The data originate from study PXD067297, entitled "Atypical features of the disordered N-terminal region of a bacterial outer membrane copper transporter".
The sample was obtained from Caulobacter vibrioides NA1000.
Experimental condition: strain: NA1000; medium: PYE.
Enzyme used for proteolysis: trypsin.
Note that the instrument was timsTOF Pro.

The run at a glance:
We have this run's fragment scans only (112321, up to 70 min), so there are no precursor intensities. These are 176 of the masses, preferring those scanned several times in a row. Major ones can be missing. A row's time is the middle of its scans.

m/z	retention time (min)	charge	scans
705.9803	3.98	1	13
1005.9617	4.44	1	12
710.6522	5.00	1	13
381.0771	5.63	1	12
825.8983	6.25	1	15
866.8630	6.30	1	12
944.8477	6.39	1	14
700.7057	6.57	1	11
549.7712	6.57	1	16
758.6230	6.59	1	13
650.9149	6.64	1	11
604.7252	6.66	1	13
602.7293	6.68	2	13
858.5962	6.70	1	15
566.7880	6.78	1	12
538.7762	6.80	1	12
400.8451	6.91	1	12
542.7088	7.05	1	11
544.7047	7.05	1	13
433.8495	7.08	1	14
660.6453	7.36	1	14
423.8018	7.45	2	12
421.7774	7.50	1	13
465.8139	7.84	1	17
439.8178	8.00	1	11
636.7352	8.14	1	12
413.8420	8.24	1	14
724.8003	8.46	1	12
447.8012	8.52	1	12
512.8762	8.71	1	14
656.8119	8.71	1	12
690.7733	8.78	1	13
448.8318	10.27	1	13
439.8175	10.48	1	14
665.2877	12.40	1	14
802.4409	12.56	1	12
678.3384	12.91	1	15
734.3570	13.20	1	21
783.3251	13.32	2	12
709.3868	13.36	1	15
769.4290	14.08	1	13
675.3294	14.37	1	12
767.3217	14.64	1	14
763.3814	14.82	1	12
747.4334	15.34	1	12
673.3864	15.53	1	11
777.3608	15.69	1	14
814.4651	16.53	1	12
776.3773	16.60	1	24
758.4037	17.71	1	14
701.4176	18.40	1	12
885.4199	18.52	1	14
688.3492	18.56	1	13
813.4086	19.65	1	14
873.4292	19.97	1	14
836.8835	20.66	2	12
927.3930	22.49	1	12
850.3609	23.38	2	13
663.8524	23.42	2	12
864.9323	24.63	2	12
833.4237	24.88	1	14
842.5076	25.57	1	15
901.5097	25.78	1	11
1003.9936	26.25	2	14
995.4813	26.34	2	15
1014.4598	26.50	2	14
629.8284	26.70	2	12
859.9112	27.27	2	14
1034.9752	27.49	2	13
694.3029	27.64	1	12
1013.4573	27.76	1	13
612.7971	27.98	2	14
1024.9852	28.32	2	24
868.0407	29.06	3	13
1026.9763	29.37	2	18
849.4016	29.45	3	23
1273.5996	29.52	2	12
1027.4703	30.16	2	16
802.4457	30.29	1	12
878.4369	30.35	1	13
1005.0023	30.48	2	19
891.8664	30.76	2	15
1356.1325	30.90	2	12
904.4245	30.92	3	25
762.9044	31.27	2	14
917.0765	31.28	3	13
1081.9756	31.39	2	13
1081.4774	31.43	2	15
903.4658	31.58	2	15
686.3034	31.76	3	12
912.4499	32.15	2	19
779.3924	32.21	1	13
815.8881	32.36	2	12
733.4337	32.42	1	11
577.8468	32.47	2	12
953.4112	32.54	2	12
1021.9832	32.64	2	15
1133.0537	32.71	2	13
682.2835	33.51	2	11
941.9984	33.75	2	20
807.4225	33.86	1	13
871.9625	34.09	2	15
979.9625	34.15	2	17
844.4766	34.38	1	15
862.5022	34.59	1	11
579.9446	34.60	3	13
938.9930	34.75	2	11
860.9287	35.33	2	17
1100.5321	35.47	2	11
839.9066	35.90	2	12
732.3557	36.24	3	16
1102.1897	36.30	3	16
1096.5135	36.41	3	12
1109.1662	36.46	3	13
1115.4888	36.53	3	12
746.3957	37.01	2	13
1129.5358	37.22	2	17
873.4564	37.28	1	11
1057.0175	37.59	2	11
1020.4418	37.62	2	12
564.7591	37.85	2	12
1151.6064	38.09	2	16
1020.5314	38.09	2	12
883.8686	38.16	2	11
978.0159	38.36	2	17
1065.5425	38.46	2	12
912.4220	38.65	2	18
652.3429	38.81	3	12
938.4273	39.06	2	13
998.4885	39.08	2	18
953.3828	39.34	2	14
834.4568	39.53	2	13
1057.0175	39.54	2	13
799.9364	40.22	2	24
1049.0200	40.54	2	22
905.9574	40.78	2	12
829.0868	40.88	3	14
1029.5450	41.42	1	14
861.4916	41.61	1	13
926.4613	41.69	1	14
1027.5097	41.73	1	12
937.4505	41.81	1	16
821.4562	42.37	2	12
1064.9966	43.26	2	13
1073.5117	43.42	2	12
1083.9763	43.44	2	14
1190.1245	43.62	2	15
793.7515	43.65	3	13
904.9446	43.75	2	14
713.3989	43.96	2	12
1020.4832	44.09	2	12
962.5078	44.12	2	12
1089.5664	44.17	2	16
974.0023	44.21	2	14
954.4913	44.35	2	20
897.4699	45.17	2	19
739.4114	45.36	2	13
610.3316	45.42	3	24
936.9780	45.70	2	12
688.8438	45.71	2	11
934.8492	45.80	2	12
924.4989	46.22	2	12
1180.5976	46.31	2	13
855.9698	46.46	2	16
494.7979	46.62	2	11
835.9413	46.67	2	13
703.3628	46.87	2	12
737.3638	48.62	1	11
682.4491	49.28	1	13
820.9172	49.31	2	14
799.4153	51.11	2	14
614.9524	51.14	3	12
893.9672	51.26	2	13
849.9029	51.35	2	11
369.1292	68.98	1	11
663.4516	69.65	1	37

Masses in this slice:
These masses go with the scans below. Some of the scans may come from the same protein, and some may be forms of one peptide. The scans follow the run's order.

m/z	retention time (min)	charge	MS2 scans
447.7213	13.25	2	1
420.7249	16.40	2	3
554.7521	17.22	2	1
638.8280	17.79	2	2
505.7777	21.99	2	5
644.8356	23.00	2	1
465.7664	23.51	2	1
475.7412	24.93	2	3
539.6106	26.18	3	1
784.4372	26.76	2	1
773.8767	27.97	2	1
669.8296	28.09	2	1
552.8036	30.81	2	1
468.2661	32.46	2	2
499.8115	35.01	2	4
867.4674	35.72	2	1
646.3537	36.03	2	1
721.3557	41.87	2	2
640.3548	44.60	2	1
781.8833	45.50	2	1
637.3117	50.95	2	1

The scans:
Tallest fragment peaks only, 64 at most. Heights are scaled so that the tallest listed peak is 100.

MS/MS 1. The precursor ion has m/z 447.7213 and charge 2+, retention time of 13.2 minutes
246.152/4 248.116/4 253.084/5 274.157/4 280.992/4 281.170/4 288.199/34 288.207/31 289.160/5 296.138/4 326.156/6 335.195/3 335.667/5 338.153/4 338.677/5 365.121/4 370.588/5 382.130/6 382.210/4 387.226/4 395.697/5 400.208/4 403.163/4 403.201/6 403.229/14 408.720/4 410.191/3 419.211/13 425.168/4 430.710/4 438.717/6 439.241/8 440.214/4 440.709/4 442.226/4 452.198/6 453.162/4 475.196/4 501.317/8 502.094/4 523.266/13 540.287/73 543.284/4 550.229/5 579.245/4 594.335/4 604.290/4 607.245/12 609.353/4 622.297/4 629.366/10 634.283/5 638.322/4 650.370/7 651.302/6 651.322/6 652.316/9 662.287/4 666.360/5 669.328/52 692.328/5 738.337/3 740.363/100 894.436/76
Putative peptide: GPAEHDLR
Reliability: very high
From: TetR-family transcriptional regulator (CCNA_01864, A0A0H3C8D2)
Labelled peaks:
m/z 288.207: y2
m/z 403.229: y3
m/z 419.211: y7++
m/z 438.717: precursor-H2O++
m/z 523.266: y4-NH3
m/z 540.287: y4
m/z 607.245: b6
m/z 651.322: y5-H2O
m/z 669.328: y5
m/z 740.363: y6
m/z 894.436: precursor

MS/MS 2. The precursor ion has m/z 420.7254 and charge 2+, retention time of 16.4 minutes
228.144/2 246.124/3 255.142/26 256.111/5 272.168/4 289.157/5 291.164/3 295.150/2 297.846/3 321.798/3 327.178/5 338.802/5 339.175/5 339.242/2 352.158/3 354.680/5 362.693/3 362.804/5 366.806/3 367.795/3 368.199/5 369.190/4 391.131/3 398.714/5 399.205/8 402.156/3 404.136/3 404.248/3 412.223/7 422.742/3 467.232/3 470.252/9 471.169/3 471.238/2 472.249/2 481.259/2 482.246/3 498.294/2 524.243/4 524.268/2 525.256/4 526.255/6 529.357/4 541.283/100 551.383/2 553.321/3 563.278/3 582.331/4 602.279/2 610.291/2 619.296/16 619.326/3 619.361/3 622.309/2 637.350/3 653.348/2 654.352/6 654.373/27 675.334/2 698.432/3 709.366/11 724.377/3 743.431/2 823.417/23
Putative peptide: WIAASHR
Reliability: high
From: GT1-family glycosyltransferase (CCNA_00469, A0A0H3C3T2)
Labelled peaks:
m/z 295.150: y2-NH3
m/z 399.205: y3
m/z 470.252: y4
m/z 541.283: y5
m/z 637.350: y6-NH3
m/z 654.373: y6

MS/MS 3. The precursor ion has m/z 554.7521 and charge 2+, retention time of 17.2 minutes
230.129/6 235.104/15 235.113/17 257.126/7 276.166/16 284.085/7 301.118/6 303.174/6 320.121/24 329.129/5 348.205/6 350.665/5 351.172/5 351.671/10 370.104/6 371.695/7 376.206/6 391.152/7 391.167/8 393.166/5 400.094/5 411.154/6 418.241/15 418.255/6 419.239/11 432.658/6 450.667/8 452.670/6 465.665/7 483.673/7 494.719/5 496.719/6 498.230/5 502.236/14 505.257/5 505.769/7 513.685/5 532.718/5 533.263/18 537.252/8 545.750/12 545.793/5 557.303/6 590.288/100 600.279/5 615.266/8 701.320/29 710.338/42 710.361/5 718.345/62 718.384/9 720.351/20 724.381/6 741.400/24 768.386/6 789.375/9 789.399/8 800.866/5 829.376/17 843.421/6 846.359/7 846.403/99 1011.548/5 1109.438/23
Putative peptide: DFGAQGDAATR
Reliability: very high
From: Methylmalonyl-CoA mutase beta subunit (CCNA_02458, A0A0H3C946)
Labelled peaks:
m/z 235.104: a2
m/z 257.126: internal-GAQ
m/z 276.166: y2
m/z 320.121: b3
m/z 391.167: b4
m/z 418.241: y4
m/z 533.263: y5
m/z 545.750: precursor-H2O++
m/z 590.288: y6
m/z 701.320: y7-NH3
m/z 718.345: y7
m/z 789.375: y8
m/z 829.376: y9-NH3
m/z 846.403: y9

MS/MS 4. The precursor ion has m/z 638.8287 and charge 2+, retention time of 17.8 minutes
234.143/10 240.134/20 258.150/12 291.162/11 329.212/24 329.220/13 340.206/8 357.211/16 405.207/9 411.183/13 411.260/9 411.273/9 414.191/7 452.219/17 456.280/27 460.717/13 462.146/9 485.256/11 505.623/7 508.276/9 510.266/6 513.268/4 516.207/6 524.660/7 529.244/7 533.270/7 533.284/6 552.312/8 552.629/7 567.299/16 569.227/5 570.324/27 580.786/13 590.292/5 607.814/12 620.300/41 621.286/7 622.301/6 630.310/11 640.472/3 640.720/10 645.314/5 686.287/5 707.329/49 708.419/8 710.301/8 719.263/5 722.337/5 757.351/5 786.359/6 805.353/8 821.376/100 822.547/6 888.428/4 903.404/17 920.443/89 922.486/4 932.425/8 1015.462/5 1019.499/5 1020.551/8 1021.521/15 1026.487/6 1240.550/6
Putative peptide: GSLVVNSSQGGGSK
Reliability: very high
From: Circularly permuted ATP-grasp type 2 protein (CCNA_01674, A0A0H3C758)
Labelled peaks:
m/z 234.143: y2
m/z 240.134: b3-H2O
m/z 258.150: b3
m/z 291.162: y3
m/z 357.211: b4
m/z 405.207: y5
m/z 411.183: y9++
m/z 452.219: y10-NH3++
m/z 456.280: b5
m/z 460.717: y10++
m/z 510.266: y11++
m/z 533.270: y6
m/z 552.312: b6-H2O
m/z 570.324: b6
m/z 620.300: y7
m/z 630.310: precursor-NH3++
m/z 707.329: y8
m/z 821.376: y9
m/z 903.404: y10-NH3
m/z 920.443: y10
m/z 1019.499: y11
m/z 1026.487: b12-NH3

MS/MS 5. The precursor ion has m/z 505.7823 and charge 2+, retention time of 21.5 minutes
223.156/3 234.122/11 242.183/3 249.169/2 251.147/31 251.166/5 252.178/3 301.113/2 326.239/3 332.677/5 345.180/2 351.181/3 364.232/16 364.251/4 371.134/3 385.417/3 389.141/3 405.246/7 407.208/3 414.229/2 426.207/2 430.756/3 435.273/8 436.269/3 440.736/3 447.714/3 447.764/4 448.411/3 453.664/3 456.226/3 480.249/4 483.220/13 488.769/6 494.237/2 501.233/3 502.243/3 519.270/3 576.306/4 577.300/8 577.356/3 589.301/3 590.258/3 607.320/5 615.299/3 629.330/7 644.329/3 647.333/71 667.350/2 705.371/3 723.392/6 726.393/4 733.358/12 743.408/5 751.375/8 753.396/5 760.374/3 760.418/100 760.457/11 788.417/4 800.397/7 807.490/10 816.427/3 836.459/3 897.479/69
Putative peptide: LHIAGDGSLK
Reliability: very high
From: GT1-family glycosyltransferase (CCNA_00469, A0A0H3C3T2)
Labelled peaks:
m/z 223.156: a2
m/z 251.147: b2
m/z 301.113: internal-AGDG
m/z 332.677: b7++
m/z 364.232: b3
m/z 435.273: b4
m/z 440.736: y9-NH3++
m/z 502.243: y5-NH3
m/z 519.270: y5
m/z 576.306: y6
m/z 589.301: b6-H2O
m/z 607.320: b6
m/z 629.330: y7-H2O
m/z 647.333: y7
m/z 733.358: b8-H2O
m/z 743.408: y8-NH3
m/z 751.375: b8
m/z 760.418: y8
m/z 897.479: y9

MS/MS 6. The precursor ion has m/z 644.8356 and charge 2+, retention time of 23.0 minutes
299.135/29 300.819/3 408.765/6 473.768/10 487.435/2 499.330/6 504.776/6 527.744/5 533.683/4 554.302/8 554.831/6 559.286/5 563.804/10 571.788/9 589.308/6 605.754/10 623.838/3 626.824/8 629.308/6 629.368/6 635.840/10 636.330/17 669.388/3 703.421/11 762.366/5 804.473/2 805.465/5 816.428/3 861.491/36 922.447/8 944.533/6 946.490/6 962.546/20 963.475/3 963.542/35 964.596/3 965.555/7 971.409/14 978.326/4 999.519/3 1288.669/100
Putative peptide: YYTGTGFRPVK
Reliability: very high
From: K(+)-insensitive pyrophosphate-energized proton pump (hppA, Q9A8J0)
Labelled peaks:
m/z 299.135: a2
m/z 499.330: y4
m/z 554.302: y10-H2O++
m/z 571.788: b10++
m/z 629.368: y5-NH3
m/z 635.840: precursor-H2O++
m/z 636.330: precursor-NH3++
m/z 703.421: y6
m/z 804.473: y7
m/z 861.491: y8
m/z 944.533: y9-H2O
m/z 962.546: y9
m/z 1288.669: precursor

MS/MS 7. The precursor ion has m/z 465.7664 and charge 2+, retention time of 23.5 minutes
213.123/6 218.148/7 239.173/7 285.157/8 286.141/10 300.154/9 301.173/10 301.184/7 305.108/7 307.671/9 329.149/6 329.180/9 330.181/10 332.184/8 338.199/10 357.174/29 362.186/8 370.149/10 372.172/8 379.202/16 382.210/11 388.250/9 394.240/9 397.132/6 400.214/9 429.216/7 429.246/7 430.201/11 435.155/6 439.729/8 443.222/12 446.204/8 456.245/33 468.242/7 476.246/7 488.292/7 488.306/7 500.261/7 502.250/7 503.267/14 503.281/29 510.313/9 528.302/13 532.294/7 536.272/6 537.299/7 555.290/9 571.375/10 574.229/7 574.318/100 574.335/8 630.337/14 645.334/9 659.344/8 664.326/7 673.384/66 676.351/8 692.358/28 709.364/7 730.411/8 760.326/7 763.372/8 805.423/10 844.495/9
Putative peptide: SGLVADAVAK
Reliability: very high
From: Methylmalonyl-CoA mutase beta subunit (CCNA_02458, A0A0H3C946)
Labelled peaks:
m/z 218.148: y2
m/z 357.174: internal-VADA
m/z 388.250: y4
m/z 503.281: y5
m/z 574.318: y6
m/z 673.384: y7

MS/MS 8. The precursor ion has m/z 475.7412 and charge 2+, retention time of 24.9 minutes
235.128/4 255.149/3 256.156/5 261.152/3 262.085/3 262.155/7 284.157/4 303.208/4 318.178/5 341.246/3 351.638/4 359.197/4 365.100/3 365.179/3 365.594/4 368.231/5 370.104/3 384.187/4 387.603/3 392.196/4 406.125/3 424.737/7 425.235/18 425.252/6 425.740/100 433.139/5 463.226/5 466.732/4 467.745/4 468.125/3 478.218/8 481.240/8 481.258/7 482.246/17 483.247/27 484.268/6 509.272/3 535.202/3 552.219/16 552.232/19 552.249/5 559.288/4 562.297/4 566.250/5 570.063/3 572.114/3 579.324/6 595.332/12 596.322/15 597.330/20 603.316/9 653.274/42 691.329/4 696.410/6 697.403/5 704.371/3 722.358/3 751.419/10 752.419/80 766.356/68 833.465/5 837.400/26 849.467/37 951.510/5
Putative peptide: LALTC[Carbamidomethyl]MNK
Reliability: very high
From: GT1-family glycosyltransferase (CCNA_00469, A0A0H3C3T2)
Labelled peaks:
m/z 261.152: y2
m/z 392.196: y3
m/z 466.732: precursor-H2O++
m/z 535.202: y4-NH3
m/z 552.232: y4
m/z 559.288: b5
m/z 653.274: y5
m/z 766.356: y6
m/z 837.400: y7

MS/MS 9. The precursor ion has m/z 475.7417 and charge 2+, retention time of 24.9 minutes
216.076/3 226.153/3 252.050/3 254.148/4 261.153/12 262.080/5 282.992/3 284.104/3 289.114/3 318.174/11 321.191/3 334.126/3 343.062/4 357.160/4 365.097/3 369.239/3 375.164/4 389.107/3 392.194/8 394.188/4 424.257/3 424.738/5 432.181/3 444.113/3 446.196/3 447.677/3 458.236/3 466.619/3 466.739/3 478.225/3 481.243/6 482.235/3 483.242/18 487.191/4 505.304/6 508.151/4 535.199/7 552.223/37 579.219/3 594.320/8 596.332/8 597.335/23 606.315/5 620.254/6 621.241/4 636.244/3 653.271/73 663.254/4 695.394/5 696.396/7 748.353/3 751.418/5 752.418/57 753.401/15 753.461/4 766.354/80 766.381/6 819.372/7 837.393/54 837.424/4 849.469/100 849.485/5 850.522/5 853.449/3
The same precursor as scan 8 and at about the same time. The peaks in common include scan 8's y2, y3, y4, y5, y6 and y7.
Putative peptide: LALTC[Carbamidomethyl]MNK
Reliability: very high
From: GT1-family glycosyltransferase (CCNA_00469, A0A0H3C3T2)
Labelled peaks:
m/z 261.153: y2
m/z 375.164: y3-NH3
m/z 392.194: y3
m/z 466.739: precursor-H2O++
m/z 535.199: y4-NH3
m/z 552.223: y4
m/z 636.244: y5-NH3
m/z 653.271: y5
m/z 766.354: y6
m/z 819.372: y7-H2O
m/z 837.393: y7

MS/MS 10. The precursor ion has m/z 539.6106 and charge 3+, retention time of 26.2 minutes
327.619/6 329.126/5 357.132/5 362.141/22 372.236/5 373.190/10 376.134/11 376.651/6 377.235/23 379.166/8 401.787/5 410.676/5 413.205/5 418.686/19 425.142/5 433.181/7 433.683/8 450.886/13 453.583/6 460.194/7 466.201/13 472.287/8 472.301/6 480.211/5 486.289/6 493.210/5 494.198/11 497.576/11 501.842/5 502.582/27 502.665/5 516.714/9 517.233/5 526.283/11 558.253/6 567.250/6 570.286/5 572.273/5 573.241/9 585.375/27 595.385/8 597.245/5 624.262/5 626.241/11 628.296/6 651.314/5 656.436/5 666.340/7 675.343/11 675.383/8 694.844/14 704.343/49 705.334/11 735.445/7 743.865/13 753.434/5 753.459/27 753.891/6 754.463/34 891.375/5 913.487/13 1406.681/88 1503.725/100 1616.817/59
Putative peptide: LPGPDSHC[Carbamidomethyl]PALTPVR
Reliability: very high
From: Methylmalonyl-CoA mutase beta subunit (CCNA_02458, A0A0H3C946)
Labelled peaks:
m/z 329.126: internal-C[Carbamidomethyl]PA
m/z 377.235: y7++
m/z 472.287: y4
m/z 585.375: y5
m/z 666.340: y12-H2O++
m/z 675.343: y12++
m/z 694.844: y13-H2O++
m/z 704.343: b7
m/z 735.445: y7-H2O
m/z 743.865: y14-NH3++
m/z 753.459: y7
m/z 913.487: y8
m/z 1406.681: y13
m/z 1503.725: y14
m/z 1616.817: precursor

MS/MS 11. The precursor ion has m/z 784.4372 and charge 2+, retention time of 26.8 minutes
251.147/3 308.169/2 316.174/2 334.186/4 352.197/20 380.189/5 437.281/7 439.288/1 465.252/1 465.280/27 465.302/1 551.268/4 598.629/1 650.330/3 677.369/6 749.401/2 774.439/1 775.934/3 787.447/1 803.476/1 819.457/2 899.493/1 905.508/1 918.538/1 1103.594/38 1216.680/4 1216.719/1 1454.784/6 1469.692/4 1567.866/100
Putative peptide: ITHLPTGVVVTSSEK
Reliability: very high
From: Peptide chain release factor 1 (prfA, Q9A9V5)
Labelled peaks:
m/z 251.147: internal-HL
m/z 334.186: b3-H2O
m/z 352.197: b3
m/z 465.280: b4
m/z 551.268: y5
m/z 650.330: y6
m/z 677.369: y13++
m/z 749.401: y7
m/z 775.934: precursor-NH3++
m/z 918.538: b9
m/z 1103.594: y11
m/z 1216.680: y12
m/z 1454.784: y14
m/z 1567.866: precursor

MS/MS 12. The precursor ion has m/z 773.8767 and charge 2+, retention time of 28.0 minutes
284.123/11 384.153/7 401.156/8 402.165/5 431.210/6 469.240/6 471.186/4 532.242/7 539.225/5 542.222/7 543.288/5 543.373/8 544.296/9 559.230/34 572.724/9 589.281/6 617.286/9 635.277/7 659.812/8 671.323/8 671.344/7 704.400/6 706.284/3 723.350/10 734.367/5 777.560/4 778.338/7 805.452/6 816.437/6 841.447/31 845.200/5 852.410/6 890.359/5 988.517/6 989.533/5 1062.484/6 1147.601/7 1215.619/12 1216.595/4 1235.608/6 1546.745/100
Putative peptide: TPDSSAFAVQGPDVR
Reliability: high
From: Methylmalonyl-CoA mutase beta subunit (CCNA_02458, A0A0H3C946)
Labelled peaks:
m/z 469.240: y4-NH3
m/z 543.288: y5
m/z 559.230: b6
m/z 671.344: y6
m/z 723.350: y14++
m/z 841.447: y8
m/z 988.517: y9
m/z 1216.595: y12-NH3
m/z 1546.745: precursor

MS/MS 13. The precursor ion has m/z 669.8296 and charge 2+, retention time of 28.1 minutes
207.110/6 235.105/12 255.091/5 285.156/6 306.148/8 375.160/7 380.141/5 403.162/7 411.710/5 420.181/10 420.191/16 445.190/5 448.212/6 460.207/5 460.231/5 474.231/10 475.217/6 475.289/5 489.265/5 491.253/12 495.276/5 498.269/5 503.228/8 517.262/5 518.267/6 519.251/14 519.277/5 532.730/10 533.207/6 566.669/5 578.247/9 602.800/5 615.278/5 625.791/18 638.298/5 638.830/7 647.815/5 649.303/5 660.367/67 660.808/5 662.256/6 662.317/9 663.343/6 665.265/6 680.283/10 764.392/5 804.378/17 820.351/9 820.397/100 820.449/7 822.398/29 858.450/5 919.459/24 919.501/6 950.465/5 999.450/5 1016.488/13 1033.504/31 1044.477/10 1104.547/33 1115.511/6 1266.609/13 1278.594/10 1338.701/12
Putative peptide: AYANVC[Carbamidomethyl]GSDLIR
Reliability: high
From: Circularly permuted ATP-grasp type 2 protein (CCNA_01674, A0A0H3C758)
Labelled peaks:
m/z 207.110: a2
m/z 235.105: b2
m/z 285.156: internal-ANV
m/z 306.148: b3
m/z 403.162: b4-NH3
m/z 420.191: b4
m/z 460.231: y8++
m/z 517.262: y9++
m/z 519.251: b5
m/z 625.791: y11-NH3++
m/z 660.367: y6
m/z 662.256: b6-NH3
m/z 820.397: y7
m/z 919.459: y8
m/z 1016.488: y9-NH3
m/z 1033.504: y9
m/z 1104.547: y10

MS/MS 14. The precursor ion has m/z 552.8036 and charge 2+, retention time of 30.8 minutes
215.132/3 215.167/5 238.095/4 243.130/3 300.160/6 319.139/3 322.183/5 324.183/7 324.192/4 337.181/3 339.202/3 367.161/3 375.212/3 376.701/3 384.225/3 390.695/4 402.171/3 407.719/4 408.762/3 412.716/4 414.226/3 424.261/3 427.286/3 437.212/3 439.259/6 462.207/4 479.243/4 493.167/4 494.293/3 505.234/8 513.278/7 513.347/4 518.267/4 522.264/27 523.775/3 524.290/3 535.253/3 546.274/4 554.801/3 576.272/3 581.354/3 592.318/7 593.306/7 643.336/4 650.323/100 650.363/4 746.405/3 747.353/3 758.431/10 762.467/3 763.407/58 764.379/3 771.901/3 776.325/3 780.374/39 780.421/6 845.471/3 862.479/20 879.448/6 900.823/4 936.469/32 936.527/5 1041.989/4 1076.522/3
Putative peptide: ELVLGAPSYR
Reliability: very high
From: Circularly permuted ATP-grasp type 2 protein (CCNA_01674, A0A0H3C758)
Labelled peaks:
m/z 243.130: b2
m/z 324.192: b3-H2O
m/z 339.202: internal-LGAP
m/z 494.293: b5-H2O
m/z 505.234: y4-NH3
m/z 522.264: y4
m/z 576.272: y5-NH3
m/z 593.306: y5
m/z 650.323: y6
m/z 763.407: y7
m/z 862.479: y8

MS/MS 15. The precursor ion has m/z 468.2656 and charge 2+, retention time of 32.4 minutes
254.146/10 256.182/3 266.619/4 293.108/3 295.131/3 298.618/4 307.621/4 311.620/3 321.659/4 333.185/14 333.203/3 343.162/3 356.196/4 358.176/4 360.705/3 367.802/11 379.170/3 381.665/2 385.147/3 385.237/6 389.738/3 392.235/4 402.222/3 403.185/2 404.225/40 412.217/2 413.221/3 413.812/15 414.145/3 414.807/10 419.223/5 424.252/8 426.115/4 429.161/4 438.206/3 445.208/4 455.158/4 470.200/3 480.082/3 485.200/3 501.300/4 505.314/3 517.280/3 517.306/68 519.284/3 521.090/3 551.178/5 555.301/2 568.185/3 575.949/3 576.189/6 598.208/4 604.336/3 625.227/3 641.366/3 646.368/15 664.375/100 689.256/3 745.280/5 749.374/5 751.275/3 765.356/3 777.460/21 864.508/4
Putative peptide: ASLFLATGR
Reliability: very high
From: Methylmalonyl-CoA mutase beta subunit (CCNA_02458, A0A0H3C946)
Labelled peaks:
m/z 254.146: b3-H2O
m/z 333.185: y3
m/z 404.225: y4
m/z 419.223: b4
m/z 517.306: y5
m/z 646.368: y6-H2O
m/z 664.375: y6
m/z 777.460: y7
m/z 864.508: y8

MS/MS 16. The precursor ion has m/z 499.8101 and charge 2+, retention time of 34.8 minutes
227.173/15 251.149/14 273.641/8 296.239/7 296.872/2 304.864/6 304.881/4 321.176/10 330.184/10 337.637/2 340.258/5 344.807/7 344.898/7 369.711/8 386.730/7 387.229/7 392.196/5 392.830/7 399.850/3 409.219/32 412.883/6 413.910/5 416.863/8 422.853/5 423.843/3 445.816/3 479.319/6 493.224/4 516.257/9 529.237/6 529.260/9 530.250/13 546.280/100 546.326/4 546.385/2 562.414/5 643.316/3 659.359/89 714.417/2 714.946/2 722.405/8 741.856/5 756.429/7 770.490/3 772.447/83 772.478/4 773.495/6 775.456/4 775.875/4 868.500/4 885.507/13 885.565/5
Putative peptide: LLLIHSFR
Reliability: high
From: GT1-family glycosyltransferase (CCNA_00469, A0A0H3C3T2)
Labelled peaks:
m/z 227.173: b2
m/z 251.149: internal-IH
m/z 273.641: y4++
m/z 321.176: y5-H2O++
m/z 330.184: y5++
m/z 340.258: b3
m/z 386.730: y6++
m/z 392.196: y3-NH3
m/z 409.219: y3
m/z 529.260: y4-NH3
m/z 546.280: y4
m/z 659.359: y5
m/z 772.447: y6
m/z 868.500: y7-NH3

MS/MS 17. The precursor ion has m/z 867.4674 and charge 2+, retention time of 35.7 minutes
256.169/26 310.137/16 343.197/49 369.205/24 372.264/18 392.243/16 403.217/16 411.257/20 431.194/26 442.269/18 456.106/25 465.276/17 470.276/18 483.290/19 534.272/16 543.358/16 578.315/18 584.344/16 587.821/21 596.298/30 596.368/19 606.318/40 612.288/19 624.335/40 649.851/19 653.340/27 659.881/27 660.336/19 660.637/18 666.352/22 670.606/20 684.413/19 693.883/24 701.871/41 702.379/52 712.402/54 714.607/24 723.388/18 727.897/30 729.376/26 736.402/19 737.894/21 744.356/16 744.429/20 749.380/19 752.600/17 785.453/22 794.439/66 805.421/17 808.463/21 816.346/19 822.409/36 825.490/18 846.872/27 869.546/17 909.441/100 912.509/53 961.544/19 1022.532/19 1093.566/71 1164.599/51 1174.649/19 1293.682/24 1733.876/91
Putative peptide: TQLVQAALSPAHNAIAE
Reliability: high
From: RNA polymerase sigma-54 factor (rpoN, Q03408)
Labelled peaks:
m/z 343.197: b3
m/z 403.217: y4
m/z 442.269: b4
m/z 624.335: b6-NH3
m/z 666.352: b13++
m/z 701.871: b14++
m/z 702.379: b14++ M+1
m/z 712.402: b7
m/z 808.463: b8-NH3
m/z 822.409: y8
m/z 825.490: b8
m/z 909.441: y9
m/z 912.509: b9
m/z 1022.532: y10
m/z 1093.566: y11
m/z 1164.599: y12

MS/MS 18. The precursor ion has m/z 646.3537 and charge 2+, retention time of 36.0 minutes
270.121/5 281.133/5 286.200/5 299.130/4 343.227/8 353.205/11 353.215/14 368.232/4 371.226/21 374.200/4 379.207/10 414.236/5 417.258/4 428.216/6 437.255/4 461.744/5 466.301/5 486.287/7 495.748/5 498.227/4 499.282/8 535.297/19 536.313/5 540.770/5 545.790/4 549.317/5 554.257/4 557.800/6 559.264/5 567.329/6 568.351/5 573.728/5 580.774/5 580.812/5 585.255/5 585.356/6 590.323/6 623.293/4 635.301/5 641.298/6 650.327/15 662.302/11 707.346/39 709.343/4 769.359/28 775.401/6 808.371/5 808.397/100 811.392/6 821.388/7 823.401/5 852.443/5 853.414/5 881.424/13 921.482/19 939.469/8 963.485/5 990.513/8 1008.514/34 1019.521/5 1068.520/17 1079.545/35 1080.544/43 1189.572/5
Putative peptide: IVASITGDGVFGR
Reliability: very high
From: Peptide chain release factor 1 (prfA, Q9A9V5)
Labelled peaks:
m/z 353.215: b4-H2O
m/z 371.226: b4
m/z 379.207: y3
m/z 466.301: b5-H2O
m/z 495.748: y10-H2O++
m/z 535.297: y5
m/z 580.812: y12-H2O++
m/z 585.356: b6
m/z 650.327: y6
m/z 707.346: y7
m/z 808.397: y8
m/z 921.482: y9
m/z 990.513: y10-H2O
m/z 1008.514: y10
m/z 1079.545: y11
m/z 1080.544: y11 M+1

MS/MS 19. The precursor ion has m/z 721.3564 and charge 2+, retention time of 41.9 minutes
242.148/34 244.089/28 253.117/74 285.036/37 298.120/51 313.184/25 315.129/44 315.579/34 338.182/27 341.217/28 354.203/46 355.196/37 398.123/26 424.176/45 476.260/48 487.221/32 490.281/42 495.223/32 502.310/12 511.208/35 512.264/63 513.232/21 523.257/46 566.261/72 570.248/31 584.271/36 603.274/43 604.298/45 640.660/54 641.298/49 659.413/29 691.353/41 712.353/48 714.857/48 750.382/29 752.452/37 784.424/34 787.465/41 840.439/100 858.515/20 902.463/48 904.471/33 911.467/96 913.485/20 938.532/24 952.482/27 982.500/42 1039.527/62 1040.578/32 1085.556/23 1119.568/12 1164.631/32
Putative peptide: DSSLGAAGLFNAYR
Reliability: high
From: Circularly permuted ATP-grasp type 2 protein (CCNA_01674, A0A0H3C758)
Labelled peaks:
m/z 242.148: internal-LGA
m/z 313.184: internal-LGAA
m/z 338.182: y2
m/z 513.232: b6-H2O
m/z 523.257: y4
m/z 584.271: b7-H2O
m/z 641.298: b8-H2O
m/z 712.353: precursor-H2O++
m/z 840.439: y7
m/z 911.467: y8
m/z 982.500: y9
m/z 1039.527: y10

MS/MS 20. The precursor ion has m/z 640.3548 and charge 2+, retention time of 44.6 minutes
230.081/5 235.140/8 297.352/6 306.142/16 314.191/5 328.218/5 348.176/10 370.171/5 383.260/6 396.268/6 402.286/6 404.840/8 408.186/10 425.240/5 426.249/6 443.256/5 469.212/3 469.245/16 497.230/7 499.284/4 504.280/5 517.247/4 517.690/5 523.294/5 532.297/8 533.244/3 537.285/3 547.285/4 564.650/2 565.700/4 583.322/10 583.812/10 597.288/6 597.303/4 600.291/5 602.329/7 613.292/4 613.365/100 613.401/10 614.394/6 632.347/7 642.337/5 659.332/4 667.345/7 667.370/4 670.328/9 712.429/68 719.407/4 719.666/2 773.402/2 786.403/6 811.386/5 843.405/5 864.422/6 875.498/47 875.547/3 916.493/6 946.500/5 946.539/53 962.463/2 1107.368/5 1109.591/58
Putative peptide: AVYAYVPDIIR
Reliability: very high
From: Circularly permuted ATP-grasp type 2 protein (CCNA_01674, A0A0H3C758)
Labelled peaks:
m/z 425.240: internal-VPDI
m/z 499.284: y4-NH3
m/z 613.365: y5
m/z 667.345: b6
m/z 712.429: y6
m/z 875.498: y7
m/z 946.539: y8
m/z 1109.591: y9

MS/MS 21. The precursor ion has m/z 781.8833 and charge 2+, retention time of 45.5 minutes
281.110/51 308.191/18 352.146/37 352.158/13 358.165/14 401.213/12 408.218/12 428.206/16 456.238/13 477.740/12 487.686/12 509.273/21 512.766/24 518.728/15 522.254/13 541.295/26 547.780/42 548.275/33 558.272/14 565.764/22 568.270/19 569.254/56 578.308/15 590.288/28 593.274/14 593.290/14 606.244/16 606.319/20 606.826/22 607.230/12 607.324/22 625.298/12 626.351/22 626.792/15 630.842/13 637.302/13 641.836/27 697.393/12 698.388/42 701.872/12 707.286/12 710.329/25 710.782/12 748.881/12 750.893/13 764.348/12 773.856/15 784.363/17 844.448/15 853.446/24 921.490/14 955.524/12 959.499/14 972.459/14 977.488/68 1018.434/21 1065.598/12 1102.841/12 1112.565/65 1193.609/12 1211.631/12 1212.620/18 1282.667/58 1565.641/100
Putative peptide: ISNDGVGPITSAVAFD
Reliability: high
From: DUF1131 domain-containing protein (CCNA_00058, A0A0H3C558)
Labelled peaks:
m/z 281.110: y2
m/z 352.146: y3
m/z 522.254: y5
m/z 568.270: b6-H2O
m/z 569.254: b6-NH3
m/z 625.298: b7-H2O
m/z 710.329: y7
m/z 853.446: b9
m/z 959.499: y10-H2O
m/z 977.488: y10
m/z 1112.565: b12
m/z 1193.609: b13-H2O
m/z 1211.631: b13
m/z 1282.667: b14

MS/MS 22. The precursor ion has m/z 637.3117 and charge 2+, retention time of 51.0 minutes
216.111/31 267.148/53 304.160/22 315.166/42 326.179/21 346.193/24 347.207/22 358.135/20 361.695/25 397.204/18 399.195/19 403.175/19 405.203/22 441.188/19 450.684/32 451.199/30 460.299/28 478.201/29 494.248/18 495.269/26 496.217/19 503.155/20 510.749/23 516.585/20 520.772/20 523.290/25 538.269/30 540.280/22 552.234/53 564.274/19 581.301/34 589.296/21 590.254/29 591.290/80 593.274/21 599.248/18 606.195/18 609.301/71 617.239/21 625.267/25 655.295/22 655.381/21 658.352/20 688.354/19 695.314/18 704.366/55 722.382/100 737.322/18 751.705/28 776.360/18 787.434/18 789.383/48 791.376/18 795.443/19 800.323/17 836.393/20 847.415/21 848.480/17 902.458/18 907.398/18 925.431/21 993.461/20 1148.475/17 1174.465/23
Putative peptide: FFNSIIMTTAE
Reliability: low
From: TetR-family transcriptional regulator (CCNA_01864, A0A0H3C8D2), if the peptide is right
Labelled peaks:
m/z 267.148: a2
m/z 315.166: internal-NSI
m/z 403.175: y4-H2O
m/z 478.201: b4-H2O
m/z 496.217: b4
m/z 552.234: y5
m/z 591.290: b5-H2O
m/z 609.301: b5
m/z 704.366: b6-H2O
m/z 722.382: b6
m/z 836.393: b7-NH3
m/z 847.415: y8-H2O

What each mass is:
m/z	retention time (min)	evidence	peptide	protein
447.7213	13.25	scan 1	GPAEHDLR	TetR-family transcriptional regulator (A0A0H3C8D2)
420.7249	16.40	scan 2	WIAASHR	GT1-family glycosyltransferase (A0A0H3C3T2)
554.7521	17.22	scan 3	DFGAQGDAATR	Methylmalonyl-CoA mutase beta subunit (A0A0H3C946)
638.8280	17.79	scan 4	GSLVVNSSQGGGSK	Circularly permuted ATP-grasp type 2 protein (A0A0H3C758)
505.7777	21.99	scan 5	LHIAGDGSLK	GT1-family glycosyltransferase (A0A0H3C3T2)
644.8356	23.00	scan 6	YYTGTGFRPVK	hppA
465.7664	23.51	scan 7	SGLVADAVAK	Methylmalonyl-CoA mutase beta subunit (A0A0H3C946)
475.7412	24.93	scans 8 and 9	LALTC[Carbamidomethyl]MNK	GT1-family glycosyltransferase (A0A0H3C3T2)
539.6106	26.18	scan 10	LPGPDSHC[Carbamidomethyl]PALTPVR	Methylmalonyl-CoA mutase beta subunit (A0A0H3C946)
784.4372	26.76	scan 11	ITHLPTGVVVTSSEK	prfA
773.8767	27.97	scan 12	TPDSSAFAVQGPDVR	Methylmalonyl-CoA mutase beta subunit (A0A0H3C946)
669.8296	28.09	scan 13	AYANVC[Carbamidomethyl]GSDLIR	Circularly permuted ATP-grasp type 2 protein (A0A0H3C758)
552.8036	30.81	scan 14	ELVLGAPSYR	Circularly permuted ATP-grasp type 2 protein (A0A0H3C758)
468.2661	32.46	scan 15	ASLFLATGR	Methylmalonyl-CoA mutase beta subunit (A0A0H3C946)
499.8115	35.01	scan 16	LLLIHSFR	GT1-family glycosyltransferase (A0A0H3C3T2)
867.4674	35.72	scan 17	TQLVQAALSPAHNAIAE	rpoN
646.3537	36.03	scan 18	IVASITGDGVFGR	prfA
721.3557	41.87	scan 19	DSSLGAAGLFNAYR	Circularly permuted ATP-grasp type 2 protein (A0A0H3C758)
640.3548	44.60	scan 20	AVYAYVPDIIR	Circularly permuted ATP-grasp type 2 protein (A0A0H3C758)
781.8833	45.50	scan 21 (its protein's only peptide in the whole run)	ISNDGVGPITSAVAFD	DUF1131 domain-containing protein (A0A0H3C558) (rests on one peptide)
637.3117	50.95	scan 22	FFNSIIMTTAE (only a guess)	TetR-family transcriptional regulator (A0A0H3C8D2), if the peptide is right

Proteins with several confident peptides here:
- Scans 2, 5, 8, 9 and 16: 4 peptides of GT1-family glycosyltransferase (CCNA_00469, A0A0H3C3T2). These scans cover residues 60-66, 107-114, 138-145 and 257-266 of its 407 residues.
- Scans 3, 7, 10, 12 and 15: 5 peptides of Methylmalonyl-CoA mutase beta subunit (CCNA_02458, A0A0H3C946). These scans cover residues 7-17, 203-211, 403-412 and 446-475 of its 483 residues.
- Scans 4, 13, 14, 19 and 20: 5 peptides of Circularly permuted ATP-grasp type 2 protein (CCNA_01674, A0A0H3C758). These scans cover residues 137-146, 158-169, 308-321, 340-350 and 472-485 of its 506 residues.
- Scans 11 and 18: 2 peptides of Peptide chain release factor 1 (prfA, Q9A9V5). These scans cover residues 158-170 and 241-255 of its 356 residues.